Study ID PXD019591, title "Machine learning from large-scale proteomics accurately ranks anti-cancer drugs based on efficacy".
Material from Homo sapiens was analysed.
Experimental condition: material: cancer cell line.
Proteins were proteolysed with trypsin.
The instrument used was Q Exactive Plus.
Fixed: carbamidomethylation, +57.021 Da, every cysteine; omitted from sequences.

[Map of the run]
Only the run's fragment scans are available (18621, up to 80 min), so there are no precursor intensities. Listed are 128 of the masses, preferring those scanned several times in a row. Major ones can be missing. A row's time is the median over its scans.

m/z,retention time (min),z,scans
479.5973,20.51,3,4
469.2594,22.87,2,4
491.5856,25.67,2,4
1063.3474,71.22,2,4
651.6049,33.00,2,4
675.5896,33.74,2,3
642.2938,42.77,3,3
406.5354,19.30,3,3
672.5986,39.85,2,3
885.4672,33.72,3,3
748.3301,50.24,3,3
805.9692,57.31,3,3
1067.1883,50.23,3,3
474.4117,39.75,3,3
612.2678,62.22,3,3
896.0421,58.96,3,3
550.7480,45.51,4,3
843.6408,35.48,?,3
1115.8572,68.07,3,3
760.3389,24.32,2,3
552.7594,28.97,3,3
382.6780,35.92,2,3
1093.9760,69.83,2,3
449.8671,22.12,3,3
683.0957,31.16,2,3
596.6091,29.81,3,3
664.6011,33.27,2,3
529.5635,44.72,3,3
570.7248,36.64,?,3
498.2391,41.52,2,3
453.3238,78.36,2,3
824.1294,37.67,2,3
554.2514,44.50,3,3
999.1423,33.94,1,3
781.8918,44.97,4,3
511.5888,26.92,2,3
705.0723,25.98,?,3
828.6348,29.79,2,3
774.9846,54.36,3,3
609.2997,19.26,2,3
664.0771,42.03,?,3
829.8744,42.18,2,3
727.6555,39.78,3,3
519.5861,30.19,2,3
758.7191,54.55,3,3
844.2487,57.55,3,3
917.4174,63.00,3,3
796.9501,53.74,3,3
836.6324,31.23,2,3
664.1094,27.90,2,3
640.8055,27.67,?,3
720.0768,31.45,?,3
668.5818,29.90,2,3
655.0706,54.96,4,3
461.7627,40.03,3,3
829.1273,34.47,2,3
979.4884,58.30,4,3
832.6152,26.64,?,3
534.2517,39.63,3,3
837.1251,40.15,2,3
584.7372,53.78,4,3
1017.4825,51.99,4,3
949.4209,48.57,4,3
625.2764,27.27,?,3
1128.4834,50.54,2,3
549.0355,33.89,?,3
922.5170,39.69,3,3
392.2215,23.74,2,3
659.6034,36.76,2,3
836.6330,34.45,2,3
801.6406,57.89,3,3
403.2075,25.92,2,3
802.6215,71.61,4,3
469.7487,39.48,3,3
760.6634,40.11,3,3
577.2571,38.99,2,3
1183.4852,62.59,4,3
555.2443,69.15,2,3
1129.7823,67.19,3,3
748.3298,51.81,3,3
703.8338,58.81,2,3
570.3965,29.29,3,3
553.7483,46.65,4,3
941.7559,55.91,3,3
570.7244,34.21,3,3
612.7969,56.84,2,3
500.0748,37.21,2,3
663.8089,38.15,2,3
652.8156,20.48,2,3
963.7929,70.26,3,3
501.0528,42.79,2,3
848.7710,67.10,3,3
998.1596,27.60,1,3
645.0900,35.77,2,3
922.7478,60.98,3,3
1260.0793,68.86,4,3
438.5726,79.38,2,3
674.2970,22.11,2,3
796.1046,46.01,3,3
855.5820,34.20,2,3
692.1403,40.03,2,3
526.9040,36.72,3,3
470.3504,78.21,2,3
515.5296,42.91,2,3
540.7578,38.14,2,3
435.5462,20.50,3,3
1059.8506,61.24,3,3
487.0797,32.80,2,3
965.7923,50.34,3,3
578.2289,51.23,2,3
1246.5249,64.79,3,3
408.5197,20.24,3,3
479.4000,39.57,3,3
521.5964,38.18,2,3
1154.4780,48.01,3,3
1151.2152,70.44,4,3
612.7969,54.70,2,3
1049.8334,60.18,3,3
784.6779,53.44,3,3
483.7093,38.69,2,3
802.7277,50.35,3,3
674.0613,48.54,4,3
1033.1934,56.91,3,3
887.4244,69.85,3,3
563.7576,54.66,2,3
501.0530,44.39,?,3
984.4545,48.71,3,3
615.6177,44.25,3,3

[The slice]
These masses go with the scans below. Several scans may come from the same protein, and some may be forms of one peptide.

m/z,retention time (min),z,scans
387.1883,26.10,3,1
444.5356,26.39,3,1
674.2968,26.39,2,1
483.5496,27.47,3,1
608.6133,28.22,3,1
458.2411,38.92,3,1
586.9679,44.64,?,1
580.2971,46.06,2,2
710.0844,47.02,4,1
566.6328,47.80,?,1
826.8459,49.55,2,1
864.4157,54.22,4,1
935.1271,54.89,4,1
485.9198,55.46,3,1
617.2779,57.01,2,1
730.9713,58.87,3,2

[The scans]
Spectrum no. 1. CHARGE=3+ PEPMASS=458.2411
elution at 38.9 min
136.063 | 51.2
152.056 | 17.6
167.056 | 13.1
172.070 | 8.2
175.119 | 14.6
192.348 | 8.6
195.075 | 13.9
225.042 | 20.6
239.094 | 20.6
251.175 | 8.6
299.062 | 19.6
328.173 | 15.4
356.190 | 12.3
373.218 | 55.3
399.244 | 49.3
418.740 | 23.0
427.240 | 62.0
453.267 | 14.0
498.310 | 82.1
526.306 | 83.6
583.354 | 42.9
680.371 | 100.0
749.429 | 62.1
Potential peptides: {"RGNVVPS[Phospho]PLPTR": "very high, 99%"}
Source protein: Calcium-regulated heat-stable protein 1 (CARHSP1, Q9Y2V2)
Assignments:
172.07  int GN
175.12  y1
328.17  b3
356.19  y3-NH3
373.22  y3
399.24  a4
427.24  b4
498.31  a5
526.31  b5
583.35  y5
749.43  y7-H3PO4

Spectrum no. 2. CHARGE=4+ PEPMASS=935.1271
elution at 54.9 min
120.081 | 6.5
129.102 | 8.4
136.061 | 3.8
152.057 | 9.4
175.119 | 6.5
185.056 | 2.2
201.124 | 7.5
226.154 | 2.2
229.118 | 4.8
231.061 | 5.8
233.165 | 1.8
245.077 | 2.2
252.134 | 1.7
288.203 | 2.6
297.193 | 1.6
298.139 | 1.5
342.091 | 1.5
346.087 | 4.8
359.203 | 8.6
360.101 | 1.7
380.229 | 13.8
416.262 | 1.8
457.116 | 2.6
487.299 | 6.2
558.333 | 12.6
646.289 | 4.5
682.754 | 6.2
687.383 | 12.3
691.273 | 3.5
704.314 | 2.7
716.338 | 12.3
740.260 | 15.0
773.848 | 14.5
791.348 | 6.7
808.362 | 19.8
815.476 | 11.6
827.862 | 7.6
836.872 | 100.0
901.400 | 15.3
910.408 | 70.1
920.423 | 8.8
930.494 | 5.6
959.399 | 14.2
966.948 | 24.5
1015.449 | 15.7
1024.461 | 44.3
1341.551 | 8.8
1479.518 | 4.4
Potential peptides: {"KPAT[Phospho]PAEDDEDDDIDLFGS[Phospho]DNEEEDKEAAQLR": "very high, 99%"}
Source protein: Elongation factor 1-delta (EEF1D, P29692)
Assignments:
120.08  imm(F)
175.12  y1
201.12  int DI-CO
226.15  b2
229.12  int DI
231.06  int DD
245.08  int ED
288.20  y2
297.19  b3
298.14  int PAE
342.09  int EDD-H2O
346.09  int DDD
360.10  int EDD
380.23  b4-H3PO4
416.26  y3
487.30  y4
558.33  y5
646.29  b6
682.75  b12++
687.38  y6
691.27  b13-H3PO4++
716.34  y12++
740.26  b13++
773.85  y13++
808.36  y14-H3PO4++
815.48  y7
836.87  y15-H3PO4++
910.41  y16-H3PO4++
930.49  y8
959.40  y16++
966.95  y17-H3PO4++
1024.46  y18-H3PO4++
1479.52  b13

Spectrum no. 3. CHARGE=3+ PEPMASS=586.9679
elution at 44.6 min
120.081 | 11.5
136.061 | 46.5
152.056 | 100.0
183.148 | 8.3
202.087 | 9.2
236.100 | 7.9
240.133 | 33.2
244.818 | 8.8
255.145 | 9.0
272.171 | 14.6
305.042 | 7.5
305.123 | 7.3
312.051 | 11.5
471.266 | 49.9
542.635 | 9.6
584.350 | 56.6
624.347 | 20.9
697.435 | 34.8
Potential peptides: {"RAELPGSSS[Phospho]PLLAQPR": "low, 60%", "RAELPGSS[Phospho]SPLLAQPR": "very low, 15%", "RAELPGS[Phospho]SSPLLAQPR": "very low, 10%"}
Source protein: Rho GTPase-activating protein 39 (ARHGAP39, Q9C0H5)
Assignments for the leading candidate:
255.15  y2-NH3
272.17  y2
471.27  y4
584.35  y5
624.35  b6
697.44  y6

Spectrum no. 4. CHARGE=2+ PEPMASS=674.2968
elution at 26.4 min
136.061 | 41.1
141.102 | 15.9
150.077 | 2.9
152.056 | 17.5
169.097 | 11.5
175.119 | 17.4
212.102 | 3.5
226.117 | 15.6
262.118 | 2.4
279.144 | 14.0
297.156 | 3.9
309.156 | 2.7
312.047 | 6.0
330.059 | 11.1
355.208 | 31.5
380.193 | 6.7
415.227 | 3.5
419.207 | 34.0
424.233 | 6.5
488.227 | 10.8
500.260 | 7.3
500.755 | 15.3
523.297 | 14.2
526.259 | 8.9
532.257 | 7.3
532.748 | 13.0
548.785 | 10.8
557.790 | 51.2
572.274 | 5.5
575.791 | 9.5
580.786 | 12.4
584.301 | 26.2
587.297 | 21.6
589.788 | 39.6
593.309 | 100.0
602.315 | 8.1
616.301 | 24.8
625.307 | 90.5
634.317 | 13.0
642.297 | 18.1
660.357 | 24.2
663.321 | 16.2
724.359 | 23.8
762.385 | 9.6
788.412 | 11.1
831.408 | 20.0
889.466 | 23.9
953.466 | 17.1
Potential peptides: {"APQTQHVS[Phospho]PM[Oxidation]R": "very high, 99%"}
Source protein: Elongation factor 1-delta (EEF1D, P29692)
Assignments:
141.10  a2
169.10  b2
175.12  y1
226.12  int PQ
279.14  b3-H2O
297.16  b3
355.21  y3-CH4SO
380.19  b4-H2O
419.21  y3
488.23  y4-H3PO4
526.26  b5
587.30  y5-H3PO4
589.79  y10-H3PO4++
625.31  prec-H3PO4++
642.30  prec-CH4SO++
663.32  b6
724.36  y6-H3PO4
762.39  b7
831.41  b8-H3PO4
953.47  y8-H3PO4

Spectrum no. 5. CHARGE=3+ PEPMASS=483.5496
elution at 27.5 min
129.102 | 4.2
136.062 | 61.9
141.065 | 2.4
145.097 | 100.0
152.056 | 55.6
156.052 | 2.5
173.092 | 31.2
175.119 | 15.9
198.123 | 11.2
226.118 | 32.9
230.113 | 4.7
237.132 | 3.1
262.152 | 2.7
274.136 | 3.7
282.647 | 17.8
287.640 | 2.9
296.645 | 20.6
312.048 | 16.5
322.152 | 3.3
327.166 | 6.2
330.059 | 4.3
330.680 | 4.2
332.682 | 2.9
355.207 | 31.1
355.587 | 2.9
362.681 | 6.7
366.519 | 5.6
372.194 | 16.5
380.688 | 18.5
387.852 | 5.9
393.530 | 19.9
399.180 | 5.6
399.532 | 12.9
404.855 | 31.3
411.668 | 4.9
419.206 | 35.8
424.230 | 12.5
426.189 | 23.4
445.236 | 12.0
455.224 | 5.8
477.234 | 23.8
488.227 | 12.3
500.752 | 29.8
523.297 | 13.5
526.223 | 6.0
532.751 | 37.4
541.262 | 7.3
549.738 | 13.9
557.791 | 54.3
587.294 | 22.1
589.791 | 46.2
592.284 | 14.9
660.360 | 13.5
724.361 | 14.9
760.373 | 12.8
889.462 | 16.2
Potential peptides: {"TAPQTQHVS[Phospho]PM[Oxidation]R": "very high, 99%"}
Source protein: Elongation factor 1-delta (EEF1D, P29692)
Assignments:
145.10  a2
173.09  b2
175.12  y1
322.15  y2
327.17  int PQT
355.21  y3-CH4SO
362.68  y6-H3PO4++
411.67  y6++
419.21  y3
426.19  y10+++
455.22  int PQTQ
477.23  y8-H3PO4++
488.23  y4-H3PO4
526.22  y8++
541.26  y9-H3PO4++
587.29  y5-H3PO4
589.79  y10-H3PO4++
592.28  int PQTQH
724.36  y6-H3PO4

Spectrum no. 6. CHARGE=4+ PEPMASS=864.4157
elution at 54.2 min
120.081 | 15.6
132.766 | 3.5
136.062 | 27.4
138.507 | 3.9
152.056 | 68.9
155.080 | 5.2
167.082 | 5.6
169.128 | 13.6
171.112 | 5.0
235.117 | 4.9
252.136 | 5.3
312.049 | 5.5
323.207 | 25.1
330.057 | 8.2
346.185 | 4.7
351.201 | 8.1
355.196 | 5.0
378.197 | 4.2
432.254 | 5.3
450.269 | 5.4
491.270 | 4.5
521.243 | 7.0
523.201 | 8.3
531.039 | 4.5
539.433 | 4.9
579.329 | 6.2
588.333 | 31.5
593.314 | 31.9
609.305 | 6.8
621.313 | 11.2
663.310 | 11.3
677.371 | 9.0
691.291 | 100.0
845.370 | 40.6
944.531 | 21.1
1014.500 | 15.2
Potential peptides: {"RAS[Phospho]AGPAPGPVVTAEGLHPSLPSPTGNST[Phospho]PLGSSK": "very low, 15%", "RAS[Phospho]AGPAPGPVVTAEGLHPS[Phospho]LPSPTGNSTPLGSSK": "very low, 15%", "RAS[Phospho]AGPAPGPVVTAEGLHPSLPS[Phospho]PTGNSTPLGSSK": "very low, 15%", "RAS[Phospho]AGPAPGPVVTAEGLHPSLPSPTGNS[Phospho]TPLGSSK": "very low, 5%"}
Source protein: TBC1 domain family member 10B (TBC1D10B, Q4KMP7), if the peptide is right
Assignments for the leading candidate:
155.08  int GP
171.11  int GL
235.12  int HP
351.20  int PGPV
355.20  int PLGS
378.20  y4
450.27  int PGPVV
521.24  b11++
523.20  b5
588.33  y6
593.31  b7-H3PO4
691.29  b7
845.37  b9
1014.50  b21-H2O++

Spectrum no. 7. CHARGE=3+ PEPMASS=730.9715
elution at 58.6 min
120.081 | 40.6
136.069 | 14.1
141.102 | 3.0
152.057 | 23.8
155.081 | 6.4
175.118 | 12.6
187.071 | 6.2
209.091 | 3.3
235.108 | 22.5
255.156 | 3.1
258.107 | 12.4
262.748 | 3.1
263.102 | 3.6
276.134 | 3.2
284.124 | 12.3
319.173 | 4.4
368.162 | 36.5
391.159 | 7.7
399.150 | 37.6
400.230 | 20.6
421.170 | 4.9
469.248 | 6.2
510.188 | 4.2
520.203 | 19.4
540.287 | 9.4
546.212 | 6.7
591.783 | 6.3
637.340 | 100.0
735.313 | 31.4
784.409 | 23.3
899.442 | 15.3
Potential peptides: {"DFQEYVEPGEDFPAS[Phospho]PQR": "very high, 99%"}
Source protein: Cytoplasmic dynein 1 light intermediate chain 1 (DYNC1LI1, Q9Y6G9)
Assignments:
120.08  imm(F)
155.08  int PG
175.12  y1
187.07  int GE
235.11  a2
258.11  int QE
263.10  b2
276.13  int FQ
284.12  int EPG
319.17  y6-H3PO4++
368.16  y6++
391.16  b3
399.15  int PGED
400.23  y3
421.17  int QEY
469.25  y4-H3PO4
520.20  b4
540.29  y5-H3PO4
591.78  y11-H3PO4++
637.34  y6-H3PO4
735.31  y6
784.41  y7-H3PO4
899.44  y8-H3PO4

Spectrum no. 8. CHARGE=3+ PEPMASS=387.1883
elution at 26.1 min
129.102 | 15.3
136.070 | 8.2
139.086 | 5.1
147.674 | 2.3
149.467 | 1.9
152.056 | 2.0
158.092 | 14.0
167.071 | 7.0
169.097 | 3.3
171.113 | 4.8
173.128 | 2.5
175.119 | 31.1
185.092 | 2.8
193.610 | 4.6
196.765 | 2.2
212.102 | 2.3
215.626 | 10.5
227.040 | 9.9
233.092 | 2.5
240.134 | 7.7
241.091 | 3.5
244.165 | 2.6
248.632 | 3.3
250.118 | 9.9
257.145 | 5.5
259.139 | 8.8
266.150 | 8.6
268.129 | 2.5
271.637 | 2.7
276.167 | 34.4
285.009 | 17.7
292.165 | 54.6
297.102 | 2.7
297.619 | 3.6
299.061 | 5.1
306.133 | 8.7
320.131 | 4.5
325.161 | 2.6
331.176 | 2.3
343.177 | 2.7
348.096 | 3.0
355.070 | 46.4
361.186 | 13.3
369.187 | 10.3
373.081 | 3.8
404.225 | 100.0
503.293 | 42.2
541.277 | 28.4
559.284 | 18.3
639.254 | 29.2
Potential peptides: {"KYS[Phospho]PTVQTR": "very high, 98%"}
Source protein: Periplakin (PPL, O60437)
Assignments:
158.09  y1-NH3
175.12  y1
193.61  y3-H2O++
259.14  y2-NH3
276.17  y2
292.17  b2
320.13  b5-H2O++
361.19  b3-H3PO4
404.23  y3
503.29  y4
559.28  b5-H3PO4
639.25  b5-H2O

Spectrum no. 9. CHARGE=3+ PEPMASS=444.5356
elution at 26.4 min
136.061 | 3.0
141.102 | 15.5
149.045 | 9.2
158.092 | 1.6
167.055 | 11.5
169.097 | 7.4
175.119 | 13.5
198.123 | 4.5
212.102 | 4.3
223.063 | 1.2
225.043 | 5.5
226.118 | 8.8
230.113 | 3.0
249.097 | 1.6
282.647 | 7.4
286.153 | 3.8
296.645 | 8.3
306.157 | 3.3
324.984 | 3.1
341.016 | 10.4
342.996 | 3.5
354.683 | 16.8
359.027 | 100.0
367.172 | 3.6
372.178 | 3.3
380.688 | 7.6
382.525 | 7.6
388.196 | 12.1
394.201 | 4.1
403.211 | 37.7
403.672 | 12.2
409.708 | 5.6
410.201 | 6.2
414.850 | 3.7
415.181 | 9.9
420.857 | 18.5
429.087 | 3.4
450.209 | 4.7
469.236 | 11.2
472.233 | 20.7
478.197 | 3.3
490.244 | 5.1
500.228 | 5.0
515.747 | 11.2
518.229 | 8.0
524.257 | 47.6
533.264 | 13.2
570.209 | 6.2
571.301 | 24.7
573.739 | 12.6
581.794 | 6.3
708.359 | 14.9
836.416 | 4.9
Compared with scan 4, the neutral mass is about 15.99 Da lighter. Shared peaks include that scan's b2 and y1. Moved by the same mass: that scan's y3 to 403.21.
Potential peptides: {"APQTQHVS[Phospho]PMR": "very high, 99%"}
Source protein: Elongation factor 1-delta (EEF1D, P29692)
Assignments:
141.10  a2
158.09  y1-NH3
169.10  b2
175.12  y1
198.12  int PQ-CO
212.10  int QT-H2O
226.12  int PQ
230.11  int QT
286.15  y5-H3PO4++
306.16  y2
354.68  y6-H3PO4++
367.17  int TQH
403.21  y3
403.67  y6++
420.86  y10+++
469.24  y8-H3PO4++
472.23  y4-H3PO4
518.23  y8++
533.26  y9-H3PO4++
570.21  y4
571.30  y5-H3PO4
573.74  y9-NH3++
581.79  y10-H3PO4++
708.36  y6-H3PO4
836.42  y7-H3PO4

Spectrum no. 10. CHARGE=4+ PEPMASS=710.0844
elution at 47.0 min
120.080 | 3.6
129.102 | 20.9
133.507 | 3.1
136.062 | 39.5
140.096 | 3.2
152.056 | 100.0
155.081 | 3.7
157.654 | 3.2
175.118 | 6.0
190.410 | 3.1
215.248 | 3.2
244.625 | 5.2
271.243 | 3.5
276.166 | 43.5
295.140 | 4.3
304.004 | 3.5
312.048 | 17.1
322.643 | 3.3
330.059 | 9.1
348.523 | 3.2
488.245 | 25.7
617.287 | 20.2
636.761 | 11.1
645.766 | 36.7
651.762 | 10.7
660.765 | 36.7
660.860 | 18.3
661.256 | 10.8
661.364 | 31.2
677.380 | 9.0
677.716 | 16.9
Potential peptides: {"KLGPGRPLPTFPTSECTS[Phospho]DVEPDTR": "very low, 20%", "KLGPGRPLPTFPTS[Phospho]ECTSDVEPDTR": "very low, 10%", "KLGPGRPLPT[Phospho]FPTSECTSDVEPDTR": "very low, 10%", "KLGPGRPLPTFPTSECT[Phospho]SDVEPDTR": "very low, 10%"}
Source protein: ATP-dependent RNA helicase DDX54 (DDX54, Q8TDD1), if the peptide is right
Assignments for the leading candidate:
120.08  imm(F)
175.12  y1
244.63  y4++
276.17  y2
488.25  y4
617.29  y5
645.77  y11-H3PO4++

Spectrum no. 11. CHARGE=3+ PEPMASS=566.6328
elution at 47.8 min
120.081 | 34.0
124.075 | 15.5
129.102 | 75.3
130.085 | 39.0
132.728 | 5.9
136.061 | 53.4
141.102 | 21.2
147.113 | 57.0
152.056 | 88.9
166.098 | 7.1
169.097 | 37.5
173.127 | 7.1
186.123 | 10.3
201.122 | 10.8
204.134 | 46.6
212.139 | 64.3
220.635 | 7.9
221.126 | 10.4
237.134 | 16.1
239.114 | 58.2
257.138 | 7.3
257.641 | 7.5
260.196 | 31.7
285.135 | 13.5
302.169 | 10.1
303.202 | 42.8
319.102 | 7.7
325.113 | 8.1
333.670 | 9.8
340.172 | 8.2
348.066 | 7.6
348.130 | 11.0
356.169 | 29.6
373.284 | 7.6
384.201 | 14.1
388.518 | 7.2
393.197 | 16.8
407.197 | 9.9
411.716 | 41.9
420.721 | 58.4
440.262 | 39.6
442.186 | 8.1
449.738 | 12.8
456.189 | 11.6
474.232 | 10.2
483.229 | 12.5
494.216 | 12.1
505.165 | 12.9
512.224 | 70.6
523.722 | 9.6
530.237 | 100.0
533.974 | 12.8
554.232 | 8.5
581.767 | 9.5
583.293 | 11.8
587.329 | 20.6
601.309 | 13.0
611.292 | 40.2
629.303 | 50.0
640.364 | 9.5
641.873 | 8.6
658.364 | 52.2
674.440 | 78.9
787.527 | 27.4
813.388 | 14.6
Potential peptides: {"NKRDST[Phospho]EITSILLK": "high, 85%", "NKRDS[Phospho]TEITSILLK": "very low, 15%"}
Source protein: E3 ubiquitin-protein ligase HACE1 (HACE1, Q8IYU2)
Assignments for the leading candidate:
129.10  y1-H2O
130.09  y1-NH3
147.11  y1
257.64  b4++
260.20  y2
373.28  y3
407.20  b7-H3PO4++
456.19  b7++
533.97  prec-H3PO4+++
583.29  b5-H2O
601.31  b5
674.44  y6
787.53  y7
813.39  b7-H3PO4

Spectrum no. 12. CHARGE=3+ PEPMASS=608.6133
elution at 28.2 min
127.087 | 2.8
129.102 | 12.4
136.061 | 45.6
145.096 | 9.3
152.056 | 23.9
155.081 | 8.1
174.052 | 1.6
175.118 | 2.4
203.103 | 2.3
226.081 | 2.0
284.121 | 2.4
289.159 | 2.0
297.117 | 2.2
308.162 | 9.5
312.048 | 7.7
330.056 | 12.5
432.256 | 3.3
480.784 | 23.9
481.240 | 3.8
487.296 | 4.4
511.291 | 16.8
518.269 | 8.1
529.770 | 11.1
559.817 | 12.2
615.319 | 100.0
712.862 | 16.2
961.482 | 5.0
Potential peptides: {"ATEGQGS[Phospho]EQKIPGATNR": "moderate, 70%", "AT[Phospho]EGQGSEQKIPGATNR": "very low, 20%"}
Source protein: Antithrombin-III (SERPINC1, P41361, Bos taurus), a common contaminant
Assignments for the leading candidate:
145.10  a2
155.08  b2-H2O
175.12  y1
284.12  b3-H2O
289.16  y2
308.16  y6++
518.27  y5
615.32  y6
712.86  y14-H3PO4++

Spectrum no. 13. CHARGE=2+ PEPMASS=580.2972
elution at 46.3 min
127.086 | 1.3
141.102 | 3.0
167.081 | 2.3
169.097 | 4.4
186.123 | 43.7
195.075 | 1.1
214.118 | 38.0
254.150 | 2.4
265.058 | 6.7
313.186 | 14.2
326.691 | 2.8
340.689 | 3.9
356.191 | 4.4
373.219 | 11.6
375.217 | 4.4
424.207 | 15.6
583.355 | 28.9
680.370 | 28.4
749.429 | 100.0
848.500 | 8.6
Against scan 1, the neutral mass is about 213.12 Da lighter. The peaks in common include that scan's y3 and y5. Shifted by that mass: scan 1's b4 to 214.12 (b2 here), b5 to 313.19 (b3 here).
Potential peptides: {"NVVPS[Phospho]PLPTR": "very high, 99%"}
Source protein: Calcium-regulated heat-stable protein 1 (CARHSP1, Q9Y2V2)
Assignments:
186.12  a2
214.12  b2
265.06  int PS[Phospho]
313.19  b3
326.69  y6-H3PO4++
356.19  y3-NH3
373.22  y3
375.22  y7-H3PO4++
424.21  y7++
583.36  y5
749.43  y7-H3PO4
848.50  y8-H3PO4

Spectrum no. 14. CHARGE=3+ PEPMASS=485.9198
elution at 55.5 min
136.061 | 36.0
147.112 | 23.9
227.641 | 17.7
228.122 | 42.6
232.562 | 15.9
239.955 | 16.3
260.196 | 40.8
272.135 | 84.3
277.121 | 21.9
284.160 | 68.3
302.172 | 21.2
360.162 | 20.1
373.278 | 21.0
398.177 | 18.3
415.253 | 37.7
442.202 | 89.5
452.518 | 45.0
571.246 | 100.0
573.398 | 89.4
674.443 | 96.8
Relative to scan 11, this peptide measures about 242.14 Da lighter. Recurring here: scan 11's y1, y2, y3 and y6.
Potential peptides: {"RDS[Phospho]TEITSILLK": "low, 50%", "RDST[Phospho]EITSILLK": "low, 45%"}
Source protein: E3 ubiquitin-protein ligase HACE1 (HACE1, Q8IYU2)
Assignments for the leading candidate:
147.11  y1
260.20  y2
272.14  b2
284.16  int ITS-H2O
302.17  int ITS
373.28  y3
415.25  int ITSI
442.20  b4-H3PO4
571.25  b5-H3PO4
573.40  y5
674.44  y6

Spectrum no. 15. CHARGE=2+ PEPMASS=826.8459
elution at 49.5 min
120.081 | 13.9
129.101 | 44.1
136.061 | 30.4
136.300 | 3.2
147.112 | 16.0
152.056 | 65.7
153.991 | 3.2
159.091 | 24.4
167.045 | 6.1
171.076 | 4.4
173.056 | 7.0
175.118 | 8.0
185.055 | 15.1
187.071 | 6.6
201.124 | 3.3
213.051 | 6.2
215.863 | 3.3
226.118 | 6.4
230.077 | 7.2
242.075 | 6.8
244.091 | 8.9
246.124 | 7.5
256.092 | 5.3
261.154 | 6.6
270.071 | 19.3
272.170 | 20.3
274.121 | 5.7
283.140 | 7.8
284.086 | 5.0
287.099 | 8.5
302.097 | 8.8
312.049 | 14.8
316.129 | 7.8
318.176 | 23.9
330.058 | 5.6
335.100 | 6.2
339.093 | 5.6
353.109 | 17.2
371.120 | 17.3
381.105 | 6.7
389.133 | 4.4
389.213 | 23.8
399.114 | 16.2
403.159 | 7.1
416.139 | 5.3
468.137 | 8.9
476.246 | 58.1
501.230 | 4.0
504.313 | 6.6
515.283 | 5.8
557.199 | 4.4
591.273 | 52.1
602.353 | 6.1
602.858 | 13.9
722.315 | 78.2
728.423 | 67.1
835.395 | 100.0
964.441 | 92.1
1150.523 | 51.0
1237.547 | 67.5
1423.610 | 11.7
Potential peptides: {"NN[Deamidated]GESWELMDSAGNK": "high, 95%"}
Source protein: Periplakin (PPL, O60437)
Assignments:
129.10  y1-H2O
147.11  y1
159.09  imm(W)
173.06  int N[Deamidated]G
187.07  int GE
213.05  b2-NH3
230.08  b2
261.15  y2
270.07  b3-NH3
284.09  int N[Deamidated]GE-H2O
287.10  b3
302.10  int N[Deamidated]GE
316.13  int WE
318.18  y3
389.21  y4
399.11  b4-NH3
403.16  int ESW
416.14  b4
476.25  y5
591.27  y6
722.32  y7
835.40  y8
964.44  y9
1150.52  y10
1237.55  y11
1423.61  y13

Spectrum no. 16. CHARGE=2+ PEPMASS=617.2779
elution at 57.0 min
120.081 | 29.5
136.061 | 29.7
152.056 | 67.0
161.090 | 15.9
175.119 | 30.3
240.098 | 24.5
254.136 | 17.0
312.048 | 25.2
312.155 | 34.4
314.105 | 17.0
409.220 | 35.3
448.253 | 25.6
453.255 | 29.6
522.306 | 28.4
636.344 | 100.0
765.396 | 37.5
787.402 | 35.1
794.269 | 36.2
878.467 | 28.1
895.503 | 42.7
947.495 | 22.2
Potential peptides: {"TSS[Phospho]LENIFSR": "moderate, 75%", "TS[Phospho]SLENIFSR": "very low, 15%", "T[Phospho]SSLENIFSR": "very low, 10%"}
Source protein: TBC1 domain family member 4 (TBC1D4, O60343)
Assignments for the leading candidate:
120.08  imm(F)
161.09  a2
175.12  y1
409.22  y3
522.31  y4
636.34  y5
765.40  y6
878.47  y7
947.50  y8-H3PO4

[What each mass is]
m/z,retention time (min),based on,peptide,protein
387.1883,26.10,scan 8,KYS[Phospho]PTVQTR,PPL
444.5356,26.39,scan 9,APQTQHVS[Phospho]PMR,EEF1D
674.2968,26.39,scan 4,APQTQHVS[Phospho]PM[Oxidation]R,EEF1D
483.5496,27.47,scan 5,TAPQTQHVS[Phospho]PM[Oxidation]R,EEF1D
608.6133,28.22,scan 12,ATEGQGS[Phospho]EQKIPGATNR (site uncertain),"SERPINC1 of Bos taurus, a contaminant"
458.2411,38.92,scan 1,RGNVVPS[Phospho]PLPTR,CARHSP1
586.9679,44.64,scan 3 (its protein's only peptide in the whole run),RAELPGSSS[Phospho]PLLAQPR (site uncertain),ARHGAP39 (rests on one peptide)
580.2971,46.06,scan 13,NVVPS[Phospho]PLPTR,CARHSP1
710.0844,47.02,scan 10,KLGPGRPLPTFPTSECTS[Phospho]DVEPDTR (only a guess),"DDX54, if the peptide is right"
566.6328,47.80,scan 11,NKRDST[Phospho]EITSILLK (site uncertain),HACE1
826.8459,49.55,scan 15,NN[Deamidated]GESWELMDSAGNK,PPL
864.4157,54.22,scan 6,RAS[Phospho]AGPAPGPVVTAEGLHPSLPSPTGNST[Phospho]PLGSSK (only a guess),"TBC1D10B, if the peptide is right"
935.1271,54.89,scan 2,KPAT[Phospho]PAEDDEDDDIDLFGS[Phospho]DNEEEDKEAAQLR,EEF1D
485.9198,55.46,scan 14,RDS[Phospho]TEITSILLK (site uncertain),HACE1
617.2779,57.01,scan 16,TSS[Phospho]LENIFSR (site uncertain),TBC1D4
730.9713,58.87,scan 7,DFQEYVEPGEDFPAS[Phospho]PQR,DYNC1LI1

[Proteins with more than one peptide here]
- Scans 1 and 13: 2 peptides of Calcium-regulated heat-stable protein 1 (CARHSP1, Q9Y2V2). These scans cover residues 35-46 of its 147 residues.
- Scans 2, 4, 5 and 9: 3 peptides of Elongation factor 1-delta (EEF1D, P29692). These scans cover residues 125-136 and 144-175 of its 281 residues.
- Scans 8 and 15: 2 peptides of Periplakin (PPL, O60437). These scans cover residues 12-20 and 428-442 of its 1756 residues.
- Scans 11 and 14: 2 peptides of E3 ubiquitin-protein ligase HACE1 (HACE1, Q8IYU2). These scans cover residues 381-394 of its 909 residues.